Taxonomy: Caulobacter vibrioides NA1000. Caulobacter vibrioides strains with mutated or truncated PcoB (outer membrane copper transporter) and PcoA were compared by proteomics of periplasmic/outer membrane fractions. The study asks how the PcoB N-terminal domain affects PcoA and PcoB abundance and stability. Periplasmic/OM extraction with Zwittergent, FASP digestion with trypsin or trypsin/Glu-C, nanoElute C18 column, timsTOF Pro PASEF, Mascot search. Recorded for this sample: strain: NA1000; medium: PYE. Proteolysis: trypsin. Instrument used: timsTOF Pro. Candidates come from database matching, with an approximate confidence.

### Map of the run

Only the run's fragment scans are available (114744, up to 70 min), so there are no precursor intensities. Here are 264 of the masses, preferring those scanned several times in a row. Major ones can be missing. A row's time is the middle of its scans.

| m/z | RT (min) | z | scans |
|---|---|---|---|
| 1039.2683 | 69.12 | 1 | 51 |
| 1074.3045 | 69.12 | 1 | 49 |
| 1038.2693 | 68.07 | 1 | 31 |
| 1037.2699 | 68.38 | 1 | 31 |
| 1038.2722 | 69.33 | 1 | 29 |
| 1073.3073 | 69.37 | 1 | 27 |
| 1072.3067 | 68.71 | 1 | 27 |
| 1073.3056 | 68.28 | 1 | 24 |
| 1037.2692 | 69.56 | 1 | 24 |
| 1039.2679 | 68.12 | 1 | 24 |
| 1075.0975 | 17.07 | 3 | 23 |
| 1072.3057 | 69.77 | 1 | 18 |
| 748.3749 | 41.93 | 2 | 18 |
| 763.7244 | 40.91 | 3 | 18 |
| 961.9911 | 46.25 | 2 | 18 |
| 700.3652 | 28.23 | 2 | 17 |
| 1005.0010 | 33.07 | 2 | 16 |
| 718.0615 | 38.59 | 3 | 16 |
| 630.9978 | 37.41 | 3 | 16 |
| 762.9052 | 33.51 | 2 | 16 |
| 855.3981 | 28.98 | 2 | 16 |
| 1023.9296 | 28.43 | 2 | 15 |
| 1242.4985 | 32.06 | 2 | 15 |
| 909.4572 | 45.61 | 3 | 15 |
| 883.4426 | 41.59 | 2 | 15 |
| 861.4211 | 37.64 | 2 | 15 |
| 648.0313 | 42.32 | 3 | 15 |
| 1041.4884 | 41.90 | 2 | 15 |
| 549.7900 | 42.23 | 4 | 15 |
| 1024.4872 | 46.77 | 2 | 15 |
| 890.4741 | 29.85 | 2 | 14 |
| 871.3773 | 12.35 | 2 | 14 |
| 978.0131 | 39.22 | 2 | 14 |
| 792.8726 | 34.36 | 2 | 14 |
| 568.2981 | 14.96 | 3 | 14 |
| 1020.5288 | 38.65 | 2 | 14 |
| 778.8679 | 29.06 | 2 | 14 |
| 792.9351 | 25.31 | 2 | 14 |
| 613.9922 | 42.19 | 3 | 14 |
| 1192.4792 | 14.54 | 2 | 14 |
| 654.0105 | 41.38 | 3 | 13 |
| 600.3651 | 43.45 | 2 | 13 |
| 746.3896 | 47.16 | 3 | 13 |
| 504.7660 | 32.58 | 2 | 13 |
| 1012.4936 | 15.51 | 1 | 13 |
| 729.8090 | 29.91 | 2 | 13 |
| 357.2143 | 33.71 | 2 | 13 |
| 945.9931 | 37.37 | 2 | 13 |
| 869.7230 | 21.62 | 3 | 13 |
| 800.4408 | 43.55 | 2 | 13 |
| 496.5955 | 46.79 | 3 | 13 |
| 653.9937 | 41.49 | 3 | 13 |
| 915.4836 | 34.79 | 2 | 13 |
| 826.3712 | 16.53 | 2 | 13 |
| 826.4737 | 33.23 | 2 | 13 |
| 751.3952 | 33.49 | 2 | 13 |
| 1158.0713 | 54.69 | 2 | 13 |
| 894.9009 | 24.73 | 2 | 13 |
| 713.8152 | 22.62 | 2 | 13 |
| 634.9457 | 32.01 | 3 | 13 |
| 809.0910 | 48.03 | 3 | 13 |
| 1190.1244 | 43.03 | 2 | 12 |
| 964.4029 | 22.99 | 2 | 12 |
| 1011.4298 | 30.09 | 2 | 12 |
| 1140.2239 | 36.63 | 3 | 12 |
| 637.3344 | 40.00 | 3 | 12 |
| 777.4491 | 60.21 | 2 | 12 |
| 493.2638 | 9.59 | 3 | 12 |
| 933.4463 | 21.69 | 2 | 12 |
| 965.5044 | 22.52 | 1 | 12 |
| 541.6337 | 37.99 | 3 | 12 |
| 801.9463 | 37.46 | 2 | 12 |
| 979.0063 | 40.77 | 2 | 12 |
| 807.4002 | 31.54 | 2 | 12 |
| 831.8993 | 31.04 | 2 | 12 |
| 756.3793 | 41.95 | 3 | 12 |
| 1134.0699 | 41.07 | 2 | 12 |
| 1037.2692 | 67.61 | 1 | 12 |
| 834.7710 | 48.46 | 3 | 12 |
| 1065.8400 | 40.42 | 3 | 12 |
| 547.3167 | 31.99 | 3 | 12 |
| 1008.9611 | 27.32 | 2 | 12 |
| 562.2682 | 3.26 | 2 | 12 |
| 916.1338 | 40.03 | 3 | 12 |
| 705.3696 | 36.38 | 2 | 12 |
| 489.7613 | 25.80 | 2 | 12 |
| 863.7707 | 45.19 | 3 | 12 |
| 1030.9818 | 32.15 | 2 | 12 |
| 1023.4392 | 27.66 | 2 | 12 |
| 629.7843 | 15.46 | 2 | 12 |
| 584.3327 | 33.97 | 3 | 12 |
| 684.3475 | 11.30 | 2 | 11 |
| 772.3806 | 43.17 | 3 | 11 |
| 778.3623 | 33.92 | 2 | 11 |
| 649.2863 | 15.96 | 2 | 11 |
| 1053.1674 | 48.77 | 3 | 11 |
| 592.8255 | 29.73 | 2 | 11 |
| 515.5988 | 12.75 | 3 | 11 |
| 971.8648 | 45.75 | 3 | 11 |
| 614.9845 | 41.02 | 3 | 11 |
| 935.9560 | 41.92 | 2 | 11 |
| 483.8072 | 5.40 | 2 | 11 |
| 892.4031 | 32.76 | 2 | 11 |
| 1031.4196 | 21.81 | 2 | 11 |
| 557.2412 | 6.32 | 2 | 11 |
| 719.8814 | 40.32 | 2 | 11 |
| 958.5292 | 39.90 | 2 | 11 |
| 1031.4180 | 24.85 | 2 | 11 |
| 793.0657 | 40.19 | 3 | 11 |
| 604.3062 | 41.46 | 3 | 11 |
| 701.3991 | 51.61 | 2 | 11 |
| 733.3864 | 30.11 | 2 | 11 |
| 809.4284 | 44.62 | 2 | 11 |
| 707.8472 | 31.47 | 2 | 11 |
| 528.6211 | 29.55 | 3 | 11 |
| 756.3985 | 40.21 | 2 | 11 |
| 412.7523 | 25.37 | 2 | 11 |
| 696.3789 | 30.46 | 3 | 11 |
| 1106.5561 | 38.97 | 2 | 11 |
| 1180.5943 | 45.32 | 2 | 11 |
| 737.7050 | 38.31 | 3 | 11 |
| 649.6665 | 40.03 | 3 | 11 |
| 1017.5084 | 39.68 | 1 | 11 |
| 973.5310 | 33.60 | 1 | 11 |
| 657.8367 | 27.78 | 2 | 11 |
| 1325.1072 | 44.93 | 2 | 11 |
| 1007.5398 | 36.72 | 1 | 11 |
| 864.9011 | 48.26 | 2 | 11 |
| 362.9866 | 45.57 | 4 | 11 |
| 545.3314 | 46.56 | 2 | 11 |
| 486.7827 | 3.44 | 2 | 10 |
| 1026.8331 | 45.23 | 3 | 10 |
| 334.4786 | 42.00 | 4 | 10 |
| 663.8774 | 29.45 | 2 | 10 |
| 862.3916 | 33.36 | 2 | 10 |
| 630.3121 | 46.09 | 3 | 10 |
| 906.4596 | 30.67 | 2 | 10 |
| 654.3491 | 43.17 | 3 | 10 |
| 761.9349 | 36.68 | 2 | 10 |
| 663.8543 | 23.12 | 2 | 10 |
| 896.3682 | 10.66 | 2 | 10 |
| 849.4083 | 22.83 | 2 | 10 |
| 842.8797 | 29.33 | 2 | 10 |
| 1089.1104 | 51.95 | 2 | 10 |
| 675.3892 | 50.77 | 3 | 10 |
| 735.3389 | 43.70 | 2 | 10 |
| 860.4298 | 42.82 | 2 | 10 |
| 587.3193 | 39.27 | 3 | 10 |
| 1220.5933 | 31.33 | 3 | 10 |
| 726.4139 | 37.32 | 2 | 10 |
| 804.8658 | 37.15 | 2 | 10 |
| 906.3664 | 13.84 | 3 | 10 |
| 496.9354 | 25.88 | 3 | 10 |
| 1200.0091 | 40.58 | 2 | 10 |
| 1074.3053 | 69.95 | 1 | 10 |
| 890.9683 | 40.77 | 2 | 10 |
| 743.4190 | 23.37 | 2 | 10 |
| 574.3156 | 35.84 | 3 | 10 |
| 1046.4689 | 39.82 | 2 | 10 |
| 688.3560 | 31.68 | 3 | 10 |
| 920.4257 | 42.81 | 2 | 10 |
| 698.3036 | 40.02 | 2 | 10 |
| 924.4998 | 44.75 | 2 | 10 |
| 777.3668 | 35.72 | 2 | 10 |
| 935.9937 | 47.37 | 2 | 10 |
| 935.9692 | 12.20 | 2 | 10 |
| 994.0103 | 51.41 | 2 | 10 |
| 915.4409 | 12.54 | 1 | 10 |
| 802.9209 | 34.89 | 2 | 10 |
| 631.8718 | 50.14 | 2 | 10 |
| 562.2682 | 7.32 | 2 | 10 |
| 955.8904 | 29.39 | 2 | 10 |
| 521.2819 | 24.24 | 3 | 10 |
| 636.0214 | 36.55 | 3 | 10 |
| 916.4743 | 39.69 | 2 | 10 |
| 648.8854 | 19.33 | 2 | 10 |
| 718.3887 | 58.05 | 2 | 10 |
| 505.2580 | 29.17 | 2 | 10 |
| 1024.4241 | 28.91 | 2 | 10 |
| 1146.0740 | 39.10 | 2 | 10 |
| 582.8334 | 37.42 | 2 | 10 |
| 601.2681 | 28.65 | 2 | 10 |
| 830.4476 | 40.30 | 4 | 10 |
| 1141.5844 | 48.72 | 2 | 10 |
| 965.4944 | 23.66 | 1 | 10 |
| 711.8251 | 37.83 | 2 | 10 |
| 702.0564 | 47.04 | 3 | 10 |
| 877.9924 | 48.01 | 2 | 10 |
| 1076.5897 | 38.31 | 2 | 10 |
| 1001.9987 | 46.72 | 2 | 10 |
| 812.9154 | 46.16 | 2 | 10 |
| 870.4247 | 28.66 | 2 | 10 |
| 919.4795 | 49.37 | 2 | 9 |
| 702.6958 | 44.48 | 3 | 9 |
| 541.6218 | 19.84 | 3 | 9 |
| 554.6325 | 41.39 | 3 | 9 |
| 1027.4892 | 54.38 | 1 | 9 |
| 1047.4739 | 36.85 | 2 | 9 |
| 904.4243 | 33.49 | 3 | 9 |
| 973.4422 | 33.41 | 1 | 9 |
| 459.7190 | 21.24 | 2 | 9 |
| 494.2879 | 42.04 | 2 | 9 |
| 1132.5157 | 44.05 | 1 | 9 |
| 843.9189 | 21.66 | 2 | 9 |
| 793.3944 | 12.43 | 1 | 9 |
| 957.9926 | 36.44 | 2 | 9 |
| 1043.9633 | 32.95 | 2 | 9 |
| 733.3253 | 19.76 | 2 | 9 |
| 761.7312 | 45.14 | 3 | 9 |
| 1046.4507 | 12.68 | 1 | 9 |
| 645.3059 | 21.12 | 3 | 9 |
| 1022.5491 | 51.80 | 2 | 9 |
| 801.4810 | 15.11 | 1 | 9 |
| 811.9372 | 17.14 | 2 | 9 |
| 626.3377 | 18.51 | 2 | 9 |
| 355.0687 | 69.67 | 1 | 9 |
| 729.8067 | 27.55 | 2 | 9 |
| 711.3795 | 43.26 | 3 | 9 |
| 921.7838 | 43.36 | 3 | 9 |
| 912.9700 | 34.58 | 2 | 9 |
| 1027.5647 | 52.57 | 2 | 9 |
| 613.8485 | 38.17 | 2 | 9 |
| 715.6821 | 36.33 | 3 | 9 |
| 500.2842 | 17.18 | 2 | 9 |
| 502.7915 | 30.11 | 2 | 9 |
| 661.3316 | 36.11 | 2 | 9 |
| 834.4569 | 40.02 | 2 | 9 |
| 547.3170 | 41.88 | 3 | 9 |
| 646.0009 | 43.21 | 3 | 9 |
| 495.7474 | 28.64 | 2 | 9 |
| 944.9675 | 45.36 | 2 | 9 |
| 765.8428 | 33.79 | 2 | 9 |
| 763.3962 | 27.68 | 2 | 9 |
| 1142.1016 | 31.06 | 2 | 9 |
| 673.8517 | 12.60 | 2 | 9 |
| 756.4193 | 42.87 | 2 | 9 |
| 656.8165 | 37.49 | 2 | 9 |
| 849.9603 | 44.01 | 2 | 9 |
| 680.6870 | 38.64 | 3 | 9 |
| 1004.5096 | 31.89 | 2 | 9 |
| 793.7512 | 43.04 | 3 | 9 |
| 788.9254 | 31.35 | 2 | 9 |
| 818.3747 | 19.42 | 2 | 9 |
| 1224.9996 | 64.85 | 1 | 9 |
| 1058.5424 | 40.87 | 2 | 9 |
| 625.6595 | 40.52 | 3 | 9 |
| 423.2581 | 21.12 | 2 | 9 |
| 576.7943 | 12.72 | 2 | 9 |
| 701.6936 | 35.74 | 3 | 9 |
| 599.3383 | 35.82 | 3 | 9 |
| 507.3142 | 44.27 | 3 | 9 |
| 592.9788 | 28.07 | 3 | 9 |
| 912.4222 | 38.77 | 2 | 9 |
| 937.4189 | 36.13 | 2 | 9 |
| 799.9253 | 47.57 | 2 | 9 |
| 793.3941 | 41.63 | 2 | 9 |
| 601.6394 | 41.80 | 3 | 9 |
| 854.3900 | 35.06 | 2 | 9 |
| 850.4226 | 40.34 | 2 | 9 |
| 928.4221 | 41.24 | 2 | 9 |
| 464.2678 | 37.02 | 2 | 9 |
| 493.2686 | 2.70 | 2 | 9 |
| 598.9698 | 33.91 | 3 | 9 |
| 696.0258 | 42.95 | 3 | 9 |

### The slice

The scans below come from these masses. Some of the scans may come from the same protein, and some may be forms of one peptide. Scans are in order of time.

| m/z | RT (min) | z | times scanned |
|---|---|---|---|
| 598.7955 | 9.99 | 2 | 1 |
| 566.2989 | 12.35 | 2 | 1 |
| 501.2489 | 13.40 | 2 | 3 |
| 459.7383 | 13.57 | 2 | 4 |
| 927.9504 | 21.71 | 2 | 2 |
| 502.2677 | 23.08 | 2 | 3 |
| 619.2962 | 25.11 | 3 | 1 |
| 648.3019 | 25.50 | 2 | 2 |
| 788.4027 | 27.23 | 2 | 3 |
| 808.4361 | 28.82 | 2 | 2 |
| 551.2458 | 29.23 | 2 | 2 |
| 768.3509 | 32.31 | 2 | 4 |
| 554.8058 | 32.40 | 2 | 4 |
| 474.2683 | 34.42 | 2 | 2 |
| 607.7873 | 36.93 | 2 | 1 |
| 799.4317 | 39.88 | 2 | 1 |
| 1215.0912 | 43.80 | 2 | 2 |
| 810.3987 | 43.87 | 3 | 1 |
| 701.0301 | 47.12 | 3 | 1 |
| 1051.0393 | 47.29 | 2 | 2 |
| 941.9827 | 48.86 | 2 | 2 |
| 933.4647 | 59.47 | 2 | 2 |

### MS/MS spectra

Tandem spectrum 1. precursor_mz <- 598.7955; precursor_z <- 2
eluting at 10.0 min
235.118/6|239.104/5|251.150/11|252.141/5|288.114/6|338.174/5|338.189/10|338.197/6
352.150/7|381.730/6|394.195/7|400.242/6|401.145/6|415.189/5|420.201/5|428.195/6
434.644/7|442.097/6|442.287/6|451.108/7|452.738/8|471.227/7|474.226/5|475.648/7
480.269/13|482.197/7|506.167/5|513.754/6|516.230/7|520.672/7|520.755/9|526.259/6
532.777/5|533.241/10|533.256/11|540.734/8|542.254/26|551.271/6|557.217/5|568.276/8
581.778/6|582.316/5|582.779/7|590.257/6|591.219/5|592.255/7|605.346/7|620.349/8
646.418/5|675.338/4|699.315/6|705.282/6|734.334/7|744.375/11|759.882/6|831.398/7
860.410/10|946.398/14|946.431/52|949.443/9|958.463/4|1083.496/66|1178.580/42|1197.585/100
Sequence: LHSDYTPAHR
Conf.: firm
Source protein: Signal peptide peptidase A (sppA, A0A0H3C8B4)
Marked peaks: b_2+ at 251.15; b_3+ at 338.19; y_4+ at 480.27; y_9-H2O++ at 533.24; y_9++ at 542.25; b_6-H2O+ at 699.32; y_6+ at 744.38; y_8+ at 946.43; y_9+ at 1083.50

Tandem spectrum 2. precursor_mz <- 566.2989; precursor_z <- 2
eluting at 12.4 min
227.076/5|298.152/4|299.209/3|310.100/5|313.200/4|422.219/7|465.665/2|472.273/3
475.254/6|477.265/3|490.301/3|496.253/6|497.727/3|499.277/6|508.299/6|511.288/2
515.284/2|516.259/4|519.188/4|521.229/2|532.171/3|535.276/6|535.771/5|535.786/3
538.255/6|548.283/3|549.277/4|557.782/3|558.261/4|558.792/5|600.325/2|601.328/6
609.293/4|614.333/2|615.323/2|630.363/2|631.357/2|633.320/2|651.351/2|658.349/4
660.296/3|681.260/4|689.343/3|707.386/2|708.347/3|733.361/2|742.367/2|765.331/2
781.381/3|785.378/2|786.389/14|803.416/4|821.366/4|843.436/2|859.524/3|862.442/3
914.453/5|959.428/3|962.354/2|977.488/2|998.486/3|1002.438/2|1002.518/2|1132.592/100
Sequence: GRVWTGEQAK
Conf.: good
Source protein: Signal peptide peptidase A (sppA, A0A0H3C8B4)
Marked peaks: b_3+ at 313.20; y_4+ at 475.25; b_4+ at 499.28; prec-NH3++ at 557.78; b_5+ at 600.33; y_6+ at 633.32; b_7+ at 786.39; b_8+ at 914.45

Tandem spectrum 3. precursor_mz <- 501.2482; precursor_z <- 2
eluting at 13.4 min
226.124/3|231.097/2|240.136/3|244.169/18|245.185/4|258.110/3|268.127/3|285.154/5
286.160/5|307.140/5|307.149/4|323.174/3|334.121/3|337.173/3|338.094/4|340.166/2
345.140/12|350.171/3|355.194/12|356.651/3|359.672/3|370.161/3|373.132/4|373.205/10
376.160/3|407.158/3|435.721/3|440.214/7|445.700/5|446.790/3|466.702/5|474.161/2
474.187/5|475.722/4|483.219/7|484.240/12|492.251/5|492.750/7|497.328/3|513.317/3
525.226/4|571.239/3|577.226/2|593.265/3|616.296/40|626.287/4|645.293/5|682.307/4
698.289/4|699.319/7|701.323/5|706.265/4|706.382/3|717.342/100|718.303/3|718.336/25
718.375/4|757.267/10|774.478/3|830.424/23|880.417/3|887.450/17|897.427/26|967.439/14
Sequence: NGLTDQEPK
Conf.: firm
Source protein: Signal peptide peptidase A (sppA, A0A0H3C8B4)
Marked peaks: y_2+ at 244.17; internal-QE at 258.11; b_3-NH3+ at 268.13; b_3+ at 285.15; internal-TDQ at 345.14; y_6-H2O++ at 350.17; y_3-H2O+ at 355.19; y_3+ at 373.21; y_8-NH3++ at 435.72; b_5-H2O+ at 483.22; y_4-NH3+ at 484.24; prec-H2O++ at 492.25; y_5+ at 616.30; y_6-H2O+ at 699.32; y_6+ at 717.34; y_7+ at 830.42; y_8+ at 887.45

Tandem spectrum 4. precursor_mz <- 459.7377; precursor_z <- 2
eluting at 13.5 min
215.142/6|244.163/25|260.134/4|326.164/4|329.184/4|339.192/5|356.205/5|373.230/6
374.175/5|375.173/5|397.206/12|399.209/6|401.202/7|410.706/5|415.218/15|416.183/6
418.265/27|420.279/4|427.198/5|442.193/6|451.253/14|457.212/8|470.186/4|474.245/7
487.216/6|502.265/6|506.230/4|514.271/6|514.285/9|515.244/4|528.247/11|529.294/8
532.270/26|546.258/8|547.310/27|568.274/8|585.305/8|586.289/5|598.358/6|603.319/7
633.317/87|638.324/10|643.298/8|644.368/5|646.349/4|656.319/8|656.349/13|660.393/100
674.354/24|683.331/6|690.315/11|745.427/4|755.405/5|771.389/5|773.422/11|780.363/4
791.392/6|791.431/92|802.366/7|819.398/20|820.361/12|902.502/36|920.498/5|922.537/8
Sequence: VWTGEQAK
Conf.: good
Source protein: Signal peptide peptidase A (sppA, A0A0H3C8B4)
Marked peaks: y_3-NH3+ at 329.18; y_7-H2O++ at 401.20; y_5-H2O+ at 514.27; y_5-NH3+ at 515.24; y_5+ at 532.27; y_6+ at 633.32; y_7-NH3+ at 802.37; y_7+ at 819.40
Likely interfering peptide: KMIETAVK/2 at m/z 460.27, with y_4+ at 418.27; y_5+ at 547.31; b_5+ at 603.32; y_6+ at 660.39; b_6+ at 674.35; b_7+ at 773.42; y_7+ at 791.43

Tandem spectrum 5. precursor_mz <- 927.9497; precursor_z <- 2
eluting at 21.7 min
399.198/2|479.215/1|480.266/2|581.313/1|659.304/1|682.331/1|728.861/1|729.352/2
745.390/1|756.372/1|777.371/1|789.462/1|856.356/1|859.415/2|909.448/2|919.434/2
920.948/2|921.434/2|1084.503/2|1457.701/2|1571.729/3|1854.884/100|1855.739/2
Sequence: NAVNPYLHSDYTPAHR
Conf.: good
Source protein: Signal peptide peptidase A (sppA, A0A0H3C8B4)
Marked peaks: b_4+ at 399.20; y_4+ at 480.27; y_5+ at 581.31; b_6+ at 659.30; y_12++ at 728.86; y_13-NH3++ at 777.37; y_7+ at 859.42; b_8+ at 909.45; prec-NH3++ at 919.43; prec+ at 1854.88

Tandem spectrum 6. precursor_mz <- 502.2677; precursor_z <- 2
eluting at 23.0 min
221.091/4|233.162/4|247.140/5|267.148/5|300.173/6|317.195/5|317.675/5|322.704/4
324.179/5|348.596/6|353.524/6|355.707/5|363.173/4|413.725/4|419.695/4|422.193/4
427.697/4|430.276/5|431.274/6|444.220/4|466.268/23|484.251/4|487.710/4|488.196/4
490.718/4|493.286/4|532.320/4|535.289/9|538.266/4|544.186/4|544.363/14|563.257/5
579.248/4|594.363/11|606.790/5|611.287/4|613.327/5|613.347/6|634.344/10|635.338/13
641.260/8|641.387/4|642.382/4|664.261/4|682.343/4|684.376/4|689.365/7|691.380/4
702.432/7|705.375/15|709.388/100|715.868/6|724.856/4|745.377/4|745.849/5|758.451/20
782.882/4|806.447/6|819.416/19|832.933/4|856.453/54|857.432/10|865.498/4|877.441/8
Sequence: FFDKYGVK
Conf.: firm
Source protein: Signal peptide peptidase A (sppA, A0A0H3C8B4)
Marked peaks: a_2+ at 267.15; y_4+ at 466.27; b_4+ at 538.27; y_5+ at 594.36; y_6-H2O+ at 691.38; y_6+ at 709.39; y_7+ at 856.45; b_7+ at 857.43

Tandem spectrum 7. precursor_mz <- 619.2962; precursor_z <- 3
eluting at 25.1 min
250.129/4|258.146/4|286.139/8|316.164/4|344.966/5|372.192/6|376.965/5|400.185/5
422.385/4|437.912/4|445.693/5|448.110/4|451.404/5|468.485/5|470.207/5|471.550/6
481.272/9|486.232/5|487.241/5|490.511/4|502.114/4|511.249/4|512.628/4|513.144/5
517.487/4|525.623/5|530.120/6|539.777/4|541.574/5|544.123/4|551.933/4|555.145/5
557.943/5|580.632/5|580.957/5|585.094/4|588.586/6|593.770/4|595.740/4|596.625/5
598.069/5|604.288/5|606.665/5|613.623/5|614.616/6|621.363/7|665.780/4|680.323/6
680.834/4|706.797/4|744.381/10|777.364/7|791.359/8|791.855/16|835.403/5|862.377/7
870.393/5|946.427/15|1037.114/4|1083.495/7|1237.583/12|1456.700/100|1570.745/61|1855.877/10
Relative to scan 1, the neutral mass is about 659.29 Da heavier. Shared peaks include scan 1's y_6+, y_8+ and y_9+.
Sequence: N[+0.9840]AVNPYLHSDYTPAHR
Conf.: fair
Source protein: Signal peptide peptidase A (sppA, A0A0H3C8B4), if the peptide is right
Marked peaks: a_3+ at 258.15; b_3+ at 286.14; b_4+ at 400.19; prec-NH3+++ at 613.62; y_11++ at 680.32; y_6+ at 744.38; y_13-NH3++ at 777.36; y_14++ at 835.40; y_8+ at 946.43; y_9+ at 1083.50; y_12+ at 1456.70; y_13+ at 1570.75; prec+ at 1855.88

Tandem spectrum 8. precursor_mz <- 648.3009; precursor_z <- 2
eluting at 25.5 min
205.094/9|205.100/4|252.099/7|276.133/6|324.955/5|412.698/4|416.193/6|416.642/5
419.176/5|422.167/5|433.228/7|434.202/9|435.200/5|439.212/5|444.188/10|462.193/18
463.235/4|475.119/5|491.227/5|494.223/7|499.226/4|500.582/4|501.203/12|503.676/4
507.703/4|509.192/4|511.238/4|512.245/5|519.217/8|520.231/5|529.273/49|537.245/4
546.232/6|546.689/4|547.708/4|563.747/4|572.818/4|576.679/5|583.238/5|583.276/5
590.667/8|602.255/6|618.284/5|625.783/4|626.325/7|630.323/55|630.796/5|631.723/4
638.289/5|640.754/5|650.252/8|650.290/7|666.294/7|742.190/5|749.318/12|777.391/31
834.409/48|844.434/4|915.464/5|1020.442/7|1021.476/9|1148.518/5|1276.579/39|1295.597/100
Sequence: FGAGEGFTPEQR
Conf.: firm
Source protein: Signal peptide peptidase A (sppA, A0A0H3C8B4)
Marked peaks: b_2+ at 205.10; b_3+ at 276.13; a_5+ at 434.20; b_5-H2O+ at 444.19; b_5+ at 462.19; a_6+ at 491.23; b_6-H2O+ at 501.20; y_4-NH3+ at 512.25; b_6+ at 519.22; y_4+ at 529.27; y_10-H2O++ at 537.25; y_5+ at 630.32; a_7+ at 638.29; b_7+ at 666.29; b_8-H2O+ at 749.32; y_6+ at 777.39; y_7+ at 834.41; y_11+ at 1148.52; prec+ at 1295.60

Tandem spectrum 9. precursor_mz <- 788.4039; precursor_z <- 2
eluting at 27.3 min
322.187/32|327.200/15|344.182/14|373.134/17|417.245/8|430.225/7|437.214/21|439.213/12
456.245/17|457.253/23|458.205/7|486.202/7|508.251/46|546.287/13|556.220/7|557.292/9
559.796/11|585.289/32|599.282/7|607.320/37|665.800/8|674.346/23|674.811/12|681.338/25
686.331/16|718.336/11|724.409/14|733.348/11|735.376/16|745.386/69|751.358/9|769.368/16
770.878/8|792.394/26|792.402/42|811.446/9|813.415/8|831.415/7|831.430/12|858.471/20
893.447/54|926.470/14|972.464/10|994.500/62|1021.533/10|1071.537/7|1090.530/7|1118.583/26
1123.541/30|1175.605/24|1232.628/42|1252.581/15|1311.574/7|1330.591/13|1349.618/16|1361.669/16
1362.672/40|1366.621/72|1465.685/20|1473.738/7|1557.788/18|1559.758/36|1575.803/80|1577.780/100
Sequence: TLEGGPYIAQEAQAK
Conf.: firm
Source protein: Signal peptide peptidase A (sppA, A0A0H3C8B4)
Marked peaks: b_3+ at 344.18; y_4+ at 417.25; y_5+ at 546.29; y_10++ at 559.80; y_6+ at 674.35; y_13++ at 681.34; b_7+ at 718.34; y_7+ at 745.39; b_8-H2O+ at 813.42; b_8+ at 831.43; y_8+ at 858.47; y_9+ at 1021.53; y_10+ at 1118.58; y_11+ at 1175.61; y_12+ at 1232.63; y_13+ at 1361.67; prec+ at 1575.80

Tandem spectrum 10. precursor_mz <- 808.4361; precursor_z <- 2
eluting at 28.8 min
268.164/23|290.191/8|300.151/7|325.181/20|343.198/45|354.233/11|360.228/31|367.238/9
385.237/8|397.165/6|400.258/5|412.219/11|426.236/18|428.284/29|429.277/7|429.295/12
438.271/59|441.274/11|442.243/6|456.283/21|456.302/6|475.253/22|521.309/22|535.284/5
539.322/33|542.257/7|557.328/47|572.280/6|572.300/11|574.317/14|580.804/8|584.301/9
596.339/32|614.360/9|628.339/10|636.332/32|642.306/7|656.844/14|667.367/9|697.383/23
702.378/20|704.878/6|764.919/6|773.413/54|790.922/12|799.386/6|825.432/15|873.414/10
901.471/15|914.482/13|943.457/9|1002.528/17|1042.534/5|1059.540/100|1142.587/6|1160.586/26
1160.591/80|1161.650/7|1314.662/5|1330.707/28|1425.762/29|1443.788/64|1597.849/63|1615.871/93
Sequence: ATIGLTGTQAQVDAAAK
Conf.: tentative
Lower-ranked matches: ATLGLTGTQAQVDAAAK [tentative]
The sequence fits with Ile and with Leu.
Source protein: SCO1/SenC family protein (CCNA_00249, A0A0H3C446)
Marked peaks (top candidate): b_3-H2O+ at 268.16; b_4-H2O+ at 325.18; b_4+ at 343.20; y_4+ at 360.23; a_5+ at 428.28; b_5-H2O+ at 438.27; y_9-H2O++ at 442.24; b_5+ at 456.28; y_5+ at 475.25; b_6-H2O+ at 539.32; b_6+ at 557.33; y_12-NH3++ at 572.28; y_6+ at 574.32; y_12++ at 580.80; b_7-H2O+ at 596.34; b_7+ at 614.36; y_13-H2O++ at 628.34; y_14-H2O++ at 656.84; b_8-H2O+ at 697.38; y_7+ at 702.38; y_8+ at 773.41; b_9-H2O+ at 825.43; y_9+ at 901.47; b_10+ at 914.48; y_10+ at 1002.53; b_11+ at 1042.53; y_11+ at 1059.54; y_12-H2O+ at 1142.59; y_12+ at 1160.59; y_14+ at 1330.71; y_15-H2O+ at 1425.76; y_15+ at 1443.79; prec+ at 1615.87

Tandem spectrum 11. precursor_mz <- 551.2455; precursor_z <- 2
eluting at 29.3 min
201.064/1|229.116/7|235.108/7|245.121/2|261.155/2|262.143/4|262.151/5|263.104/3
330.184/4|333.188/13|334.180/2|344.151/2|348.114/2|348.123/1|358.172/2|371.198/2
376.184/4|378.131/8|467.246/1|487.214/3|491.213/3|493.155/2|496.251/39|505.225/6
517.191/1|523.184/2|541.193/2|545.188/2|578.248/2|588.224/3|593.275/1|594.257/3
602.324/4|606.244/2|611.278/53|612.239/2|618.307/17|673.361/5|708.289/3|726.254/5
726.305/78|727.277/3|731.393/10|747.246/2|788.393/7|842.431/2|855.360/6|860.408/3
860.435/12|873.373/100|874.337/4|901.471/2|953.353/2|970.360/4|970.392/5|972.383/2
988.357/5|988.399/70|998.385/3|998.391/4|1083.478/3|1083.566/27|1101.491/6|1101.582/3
Sequence: LDFDDYASR
Conf.: fair
Lower-ranked matches: IDFDDYASR [speculative]
The sequence fits with Ile and with Leu.
Source protein: Signal peptide peptidase A (sppA, A0A0H3C8B4)
Marked peaks (top candidate): b_2+ at 229.12; internal-YA at 235.11; y_2+ at 262.15; internal-DF at 263.10; y_3+ at 333.19; b_3-H2O+ at 358.17; b_3+ at 376.18; internal-DFD at 378.13; b_4+ at 491.21; internal-DFDD at 493.16; y_4+ at 496.25; internal-FDDY at 541.19; a_5+ at 578.25; b_5-H2O+ at 588.22; y_5-NH3+ at 594.26; b_5+ at 606.24; y_5+ at 611.28; y_6-H2O+ at 708.29; y_6+ at 726.31; y_7-H2O+ at 855.36; y_7+ at 873.37; y_8-H2O+ at 970.39; y_8+ at 988.40

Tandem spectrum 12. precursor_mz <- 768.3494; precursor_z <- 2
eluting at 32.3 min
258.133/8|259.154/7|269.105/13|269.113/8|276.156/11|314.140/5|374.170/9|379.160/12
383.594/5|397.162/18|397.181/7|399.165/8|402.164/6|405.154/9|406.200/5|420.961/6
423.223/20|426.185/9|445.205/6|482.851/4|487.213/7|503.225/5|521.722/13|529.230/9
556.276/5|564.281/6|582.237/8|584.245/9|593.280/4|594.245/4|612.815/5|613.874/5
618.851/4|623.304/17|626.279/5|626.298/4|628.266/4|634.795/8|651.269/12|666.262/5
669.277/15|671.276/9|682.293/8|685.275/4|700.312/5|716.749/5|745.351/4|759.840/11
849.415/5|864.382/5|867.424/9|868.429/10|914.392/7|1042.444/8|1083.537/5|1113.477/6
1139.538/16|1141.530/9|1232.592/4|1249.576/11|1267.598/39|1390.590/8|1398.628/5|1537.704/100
Sequence: HMQGGASPFEAFEK
Conf.: firm
Source protein: Signal peptide peptidase A (sppA, A0A0H3C8B4)
Marked peaks: b_2+ at 269.11; y_2+ at 276.16; internal-PFE at 374.17; b_3-H2O+ at 379.16; b_3+ at 397.16; y_3-NH3+ at 406.20; y_3+ at 423.22; internal-PFEA at 445.21; b_10++ at 521.72; b_6+ at 582.24; y_5+ at 623.30; b_7-H2O+ at 651.27; b_7+ at 669.28; prec-NH3++ at 759.84; y_7-H2O+ at 849.42; y_7+ at 867.42; b_10+ at 1042.44; b_11+ at 1113.48; y_11+ at 1139.54; y_12-H2O+ at 1249.58; y_12+ at 1267.60; y_13+ at 1398.63

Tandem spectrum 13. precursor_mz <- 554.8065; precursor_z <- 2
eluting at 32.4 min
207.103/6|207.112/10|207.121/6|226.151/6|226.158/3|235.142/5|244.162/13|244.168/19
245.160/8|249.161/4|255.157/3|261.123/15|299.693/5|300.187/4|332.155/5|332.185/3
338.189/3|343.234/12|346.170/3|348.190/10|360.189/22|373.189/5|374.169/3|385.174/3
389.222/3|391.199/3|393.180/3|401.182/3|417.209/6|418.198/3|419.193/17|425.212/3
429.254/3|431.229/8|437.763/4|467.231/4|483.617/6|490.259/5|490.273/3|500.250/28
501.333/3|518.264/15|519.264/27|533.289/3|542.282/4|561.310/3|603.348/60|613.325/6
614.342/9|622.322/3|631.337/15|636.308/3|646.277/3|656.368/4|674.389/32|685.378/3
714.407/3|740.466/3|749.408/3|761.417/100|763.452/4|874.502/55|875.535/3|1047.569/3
Sequence: AYLSAPYVPK
Conf.: firm
Source protein: SCO1/SenC family protein (CCNA_00249, A0A0H3C446)
Marked peaks: a_2+ at 207.11; y_2+ at 244.17; internal-PY at 261.12; y_3+ at 343.23; b_3+ at 348.19; internal-PYV at 360.19; b_4-H2O+ at 417.21; internal-SAPY at 419.19; internal-APYV at 431.23; y_5+ at 603.35; y_6+ at 674.39; y_7+ at 761.42; y_8+ at 874.50

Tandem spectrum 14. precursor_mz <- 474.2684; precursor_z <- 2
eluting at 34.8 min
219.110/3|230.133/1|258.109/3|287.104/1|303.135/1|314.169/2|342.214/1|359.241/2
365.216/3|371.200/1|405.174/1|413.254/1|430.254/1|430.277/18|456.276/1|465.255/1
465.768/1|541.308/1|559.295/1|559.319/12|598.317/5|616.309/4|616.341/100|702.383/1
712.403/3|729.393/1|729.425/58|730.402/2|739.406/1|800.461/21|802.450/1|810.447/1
Sequence: FAIGEALAR
Conf.: firm
Source protein: Signal peptide peptidase A (sppA, A0A0H3C8B4)
Marked peaks: b_2+ at 219.11; internal-GEA at 258.11; internal-EAL at 314.17; y_3-NH3+ at 342.21; y_3+ at 359.24; y_7++ at 365.22; y_4-NH3+ at 413.25; y_4+ at 430.28; y_5-H2O+ at 541.31; y_5+ at 559.32; y_6+ at 616.34; b_7+ at 702.38; y_7-NH3+ at 712.40; y_7+ at 729.43; y_8+ at 800.46

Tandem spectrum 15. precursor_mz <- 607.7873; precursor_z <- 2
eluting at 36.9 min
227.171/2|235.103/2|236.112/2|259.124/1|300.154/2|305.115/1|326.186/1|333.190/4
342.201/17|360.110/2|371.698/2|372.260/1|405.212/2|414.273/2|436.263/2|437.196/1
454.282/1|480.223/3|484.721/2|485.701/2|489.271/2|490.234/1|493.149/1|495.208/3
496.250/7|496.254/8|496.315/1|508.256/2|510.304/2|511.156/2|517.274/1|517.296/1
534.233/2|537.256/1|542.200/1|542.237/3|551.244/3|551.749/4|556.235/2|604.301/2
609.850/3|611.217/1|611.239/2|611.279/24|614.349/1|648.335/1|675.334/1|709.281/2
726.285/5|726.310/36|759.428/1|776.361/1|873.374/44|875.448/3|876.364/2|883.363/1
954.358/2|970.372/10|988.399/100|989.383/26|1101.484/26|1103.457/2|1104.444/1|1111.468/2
Sequence: LLDFDDYASR
Conf.: tentative
Lower-ranked matches: LIDFDDYASR [tentative]
The sequence fits with Ile and with Leu.
Source protein: Signal peptide peptidase A (sppA, A0A0H3C8B4)
Marked peaks (top candidate): b_2+ at 227.17; y_3+ at 333.19; b_3+ at 342.20; y_7++ at 437.20; y_8-H2O++ at 485.70; b_4+ at 489.27; y_4+ at 496.25; y_9-H2O++ at 542.24; y_9++ at 551.24; y_9++ isotope at 551.75; b_5+ at 604.30; y_5+ at 611.28; y_6-NH3+ at 709.28; y_6+ at 726.31; y_7+ at 873.37; y_8-H2O+ at 970.37; y_8+ at 988.40; y_9+ at 1101.48

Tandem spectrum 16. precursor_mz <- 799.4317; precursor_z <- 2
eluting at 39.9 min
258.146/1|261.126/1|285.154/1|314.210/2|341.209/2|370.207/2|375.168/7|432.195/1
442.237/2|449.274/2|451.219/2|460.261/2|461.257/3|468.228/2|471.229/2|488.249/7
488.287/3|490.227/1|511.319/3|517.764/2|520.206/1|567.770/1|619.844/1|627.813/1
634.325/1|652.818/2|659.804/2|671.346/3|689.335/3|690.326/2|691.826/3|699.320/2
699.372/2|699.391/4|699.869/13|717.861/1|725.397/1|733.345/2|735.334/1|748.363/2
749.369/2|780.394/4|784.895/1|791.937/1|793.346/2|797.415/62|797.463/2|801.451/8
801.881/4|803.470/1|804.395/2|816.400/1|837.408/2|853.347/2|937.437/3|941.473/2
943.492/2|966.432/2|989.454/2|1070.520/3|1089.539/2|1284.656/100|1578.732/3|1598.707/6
Sequence: TVIPYNLPPDEIAR
Conf.: good
Source protein: SCO1/SenC family protein (CCNA_00249, A0A0H3C446)
Marked peaks: internal-PY at 261.13; b_3+ at 314.21; internal-PYN at 375.17; internal-IPYN at 488.25; y_4+ at 488.29; y_11-NH3++ at 634.33; b_6-NH3+ at 671.35; y_12++ at 699.37; y_7-NH3+ at 780.39; y_7+ at 797.42; b_7+ at 801.45; y_11+ at 1284.66

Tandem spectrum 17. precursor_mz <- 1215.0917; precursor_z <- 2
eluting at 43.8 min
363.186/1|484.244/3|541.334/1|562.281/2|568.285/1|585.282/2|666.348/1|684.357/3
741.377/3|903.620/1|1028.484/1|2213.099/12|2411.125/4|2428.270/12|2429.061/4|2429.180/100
Sequence: SEPAVTVGGPFELVDQNGAPTSEK
Conf.: good
Source protein: SCO1/SenC family protein (CCNA_00249, A0A0H3C446)
Marked peaks: y_3+ at 363.19; b_5+ at 484.24; b_6+ at 585.28; b_7-H2O+ at 666.35; b_7+ at 684.36; b_8+ at 741.38; y_22+ at 2213.10; prec+ at 2429.18

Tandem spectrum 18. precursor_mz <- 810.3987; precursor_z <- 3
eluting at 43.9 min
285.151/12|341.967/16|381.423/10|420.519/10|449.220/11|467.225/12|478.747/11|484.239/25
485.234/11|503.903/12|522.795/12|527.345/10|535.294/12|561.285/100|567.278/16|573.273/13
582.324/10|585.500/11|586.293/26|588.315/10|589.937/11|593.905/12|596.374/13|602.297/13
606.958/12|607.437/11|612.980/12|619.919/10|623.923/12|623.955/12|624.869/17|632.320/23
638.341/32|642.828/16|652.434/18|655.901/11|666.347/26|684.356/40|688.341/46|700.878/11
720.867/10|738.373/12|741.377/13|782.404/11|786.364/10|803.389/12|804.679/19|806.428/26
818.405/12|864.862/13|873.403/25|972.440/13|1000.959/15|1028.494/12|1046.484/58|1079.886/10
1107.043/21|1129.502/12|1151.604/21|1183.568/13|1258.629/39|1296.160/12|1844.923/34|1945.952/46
The same neutral mass as scan 17, at another charge and at about the same time. Recurring here: scan 17's b_5+, b_7+ and b_8+.
Sequence: SEPAVTVGGPFELVDQNGAPTSEK
Conf.: good
Source protein: SCO1/SenC family protein (CCNA_00249, A0A0H3C446)
Marked peaks: b_5+ at 484.24; y_5+ at 561.29; b_6-H2O+ at 567.28; y_11++ at 573.27; y_6+ at 632.32; b_7-H2O+ at 666.35; b_7+ at 684.36; y_22+++ at 738.37; b_8+ at 741.38; y_8-NH3+ at 786.36; y_8+ at 803.39; y_10+ at 1046.48; y_22++ at 1107.04; y_12+ at 1258.63; y_18+ at 1844.92; y_19+ at 1945.95

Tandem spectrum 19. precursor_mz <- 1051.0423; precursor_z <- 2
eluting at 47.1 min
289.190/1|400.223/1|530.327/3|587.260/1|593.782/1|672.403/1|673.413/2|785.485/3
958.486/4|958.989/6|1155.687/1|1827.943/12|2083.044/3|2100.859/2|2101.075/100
Sequence: VSSPGGSDTASEQILAALQAAK
Conf.: good
Source protein: Signal peptide peptidase A (sppA, A0A0H3C8B4)
Marked peaks: y_3+ at 289.19; y_4-NH3+ at 400.22; y_5+ at 530.33; y_7+ at 672.40; y_8+ at 785.49; y_11+ at 1155.69; y_19+ at 1827.94; prec+ at 2101.08

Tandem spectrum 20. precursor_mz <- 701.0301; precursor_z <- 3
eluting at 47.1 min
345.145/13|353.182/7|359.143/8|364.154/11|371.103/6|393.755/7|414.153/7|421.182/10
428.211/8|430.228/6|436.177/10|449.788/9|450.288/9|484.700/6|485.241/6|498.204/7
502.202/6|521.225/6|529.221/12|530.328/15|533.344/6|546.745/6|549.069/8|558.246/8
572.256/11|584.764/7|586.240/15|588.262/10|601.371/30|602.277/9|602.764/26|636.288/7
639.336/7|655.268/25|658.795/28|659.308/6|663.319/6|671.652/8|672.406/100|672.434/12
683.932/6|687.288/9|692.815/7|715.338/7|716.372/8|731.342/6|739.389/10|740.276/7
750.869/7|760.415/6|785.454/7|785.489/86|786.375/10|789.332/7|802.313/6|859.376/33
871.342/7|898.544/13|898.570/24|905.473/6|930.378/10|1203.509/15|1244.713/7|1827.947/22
Same neutral mass as scan 19, at another charge and at about the same time. The peaks in common include scan 19's y_5+, y_7+, y_8+ and y_19+.
Sequence: VSSPGGSDTASEQILAALQAAK
Conf.: firm
Source protein: Signal peptide peptidase A (sppA, A0A0H3C8B4)
Marked peaks: b_4-H2O+ at 353.18; b_5+ at 428.21; y_9++ at 449.79; y_9++ isotope at 450.29; b_6+ at 485.24; y_5+ at 530.33; b_7+ at 572.26; y_6+ at 601.37; y_7+ at 672.41; b_8+ at 687.29; y_8+ at 785.49; b_10+ at 859.38; y_9+ at 898.57; y_19-H2O++ at 905.47; b_13+ at 1203.51; y_19+ at 1827.95

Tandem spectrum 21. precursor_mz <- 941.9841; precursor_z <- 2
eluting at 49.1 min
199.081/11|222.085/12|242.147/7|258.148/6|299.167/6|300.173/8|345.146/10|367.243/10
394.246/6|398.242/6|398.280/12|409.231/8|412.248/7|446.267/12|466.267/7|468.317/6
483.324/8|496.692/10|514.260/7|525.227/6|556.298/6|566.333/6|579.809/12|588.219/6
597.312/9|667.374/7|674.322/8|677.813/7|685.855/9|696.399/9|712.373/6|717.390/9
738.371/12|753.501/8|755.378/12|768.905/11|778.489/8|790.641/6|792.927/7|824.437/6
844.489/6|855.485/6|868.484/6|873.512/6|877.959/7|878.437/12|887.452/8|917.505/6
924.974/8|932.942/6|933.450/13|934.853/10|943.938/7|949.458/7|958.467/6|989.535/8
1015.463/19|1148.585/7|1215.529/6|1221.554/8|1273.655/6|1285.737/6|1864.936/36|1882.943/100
Sequence: QLGLVDELGGYYEAVEK
Conf.: good
Source protein: Signal peptide peptidase A (sppA, A0A0H3C8B4)
Marked peaks: b_2+ at 242.15; y_2-H2O+ at 258.15; b_3+ at 299.17; b_4-H2O+ at 394.25; b_4+ at 412.25; y_4+ at 446.27; y_12-H2O++ at 677.81; y_6+ at 738.37; b_7+ at 755.38; b_8+ at 868.48; y_16++ at 877.96; prec-NH3++ at 933.45; y_8+ at 958.47; y_9+ at 1015.46; prec+ at 1882.94

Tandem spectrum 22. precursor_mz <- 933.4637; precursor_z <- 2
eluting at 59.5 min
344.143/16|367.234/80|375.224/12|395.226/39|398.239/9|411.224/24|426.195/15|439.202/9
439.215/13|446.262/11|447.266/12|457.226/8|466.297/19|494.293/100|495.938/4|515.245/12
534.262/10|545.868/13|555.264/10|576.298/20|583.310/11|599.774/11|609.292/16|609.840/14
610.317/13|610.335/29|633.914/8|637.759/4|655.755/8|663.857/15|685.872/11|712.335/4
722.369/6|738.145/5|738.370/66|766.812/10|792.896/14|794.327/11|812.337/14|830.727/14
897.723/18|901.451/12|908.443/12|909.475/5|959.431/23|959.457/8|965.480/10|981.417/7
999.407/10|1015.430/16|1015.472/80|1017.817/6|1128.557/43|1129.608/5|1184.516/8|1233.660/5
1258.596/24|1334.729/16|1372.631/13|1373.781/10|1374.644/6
Sequence: [-17.0265]-QLGLVDELGGYYEAVEK
Conf.: firm
Source protein: Signal peptide peptidase A (sppA, A0A0H3C8B4)
Marked peaks: internal-VDE at 344.14; a_4+ at 367.23; y_3+ at 375.22; b_4+ at 395.23; y_4+ at 446.26; internal-LVDE at 457.23; b_5+ at 494.29; b_7+ at 738.37; y_14++ at 792.90; b_10+ at 965.48; y_9+ at 1015.47; b_11+ at 1128.56; y_12+ at 1372.63

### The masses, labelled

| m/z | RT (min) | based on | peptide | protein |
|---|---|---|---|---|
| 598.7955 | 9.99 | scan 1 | LHSDYTPAHR | sppA |
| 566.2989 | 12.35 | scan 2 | GRVWTGEQAK | sppA |
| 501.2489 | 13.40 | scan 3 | NGLTDQEPK | sppA |
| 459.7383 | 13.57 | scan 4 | VWTGEQAK | sppA |
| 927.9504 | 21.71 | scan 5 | NAVNPYLHSDYTPAHR | sppA |
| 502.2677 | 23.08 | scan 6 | FFDKYGVK | sppA |
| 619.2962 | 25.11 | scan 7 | N[+0.9840]AVNPYLHSDYTPAHR (uncertain) | sppA, if the peptide is right |
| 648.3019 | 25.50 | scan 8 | FGAGEGFTPEQR | sppA |
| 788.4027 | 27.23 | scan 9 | TLEGGPYIAQEAQAK | sppA |
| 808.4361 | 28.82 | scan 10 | ATIGLTGTQAQVDAAAK (I or L uncertain) | SCO1/SenC family protein (A0A0H3C446) |
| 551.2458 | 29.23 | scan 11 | LDFDDYASR (I or L uncertain) | sppA |
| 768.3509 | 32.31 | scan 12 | HMQGGASPFEAFEK | sppA |
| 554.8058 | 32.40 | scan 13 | AYLSAPYVPK | SCO1/SenC family protein (A0A0H3C446) |
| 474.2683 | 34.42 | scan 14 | FAIGEALAR | sppA |
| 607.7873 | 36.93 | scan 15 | LLDFDDYASR (I or L uncertain) | sppA |
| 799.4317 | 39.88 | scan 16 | TVIPYNLPPDEIAR | SCO1/SenC family protein (A0A0H3C446) |
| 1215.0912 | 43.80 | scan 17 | SEPAVTVGGPFELVDQNGAPTSEK | SCO1/SenC family protein (A0A0H3C446) |
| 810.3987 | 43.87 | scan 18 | SEPAVTVGGPFELVDQNGAPTSEK | SCO1/SenC family protein (A0A0H3C446) |
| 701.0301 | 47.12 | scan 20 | VSSPGGSDTASEQILAALQAAK | sppA |
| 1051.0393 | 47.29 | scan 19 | VSSPGGSDTASEQILAALQAAK | sppA |
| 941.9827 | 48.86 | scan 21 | QLGLVDELGGYYEAVEK | sppA |
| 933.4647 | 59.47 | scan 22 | [-17.0265]-QLGLVDELGGYYEAVEK | sppA |

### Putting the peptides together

- Scans 1, 2, 3, 4, 5, 6, 8, 9, 11, 12, 14, 15, 19, 20, 21 and 22: 14 peptides of Signal peptide peptidase A (sppA, A0A0H3C8B4). These scans cover residues 51-59, 172-179, 190-205, 237-251, 277-286, 349-370, 416-424, 442-453, 488-514 and 529-542 of its 594 residues. Scan 7 may belong here too.
- Scans 10, 13, 16, 17 and 18: 4 peptides of SCO1/SenC family protein (CCNA_00249, A0A0H3C446). These scans cover residues 31-54, 114-140 and 174-187 of its 196 residues.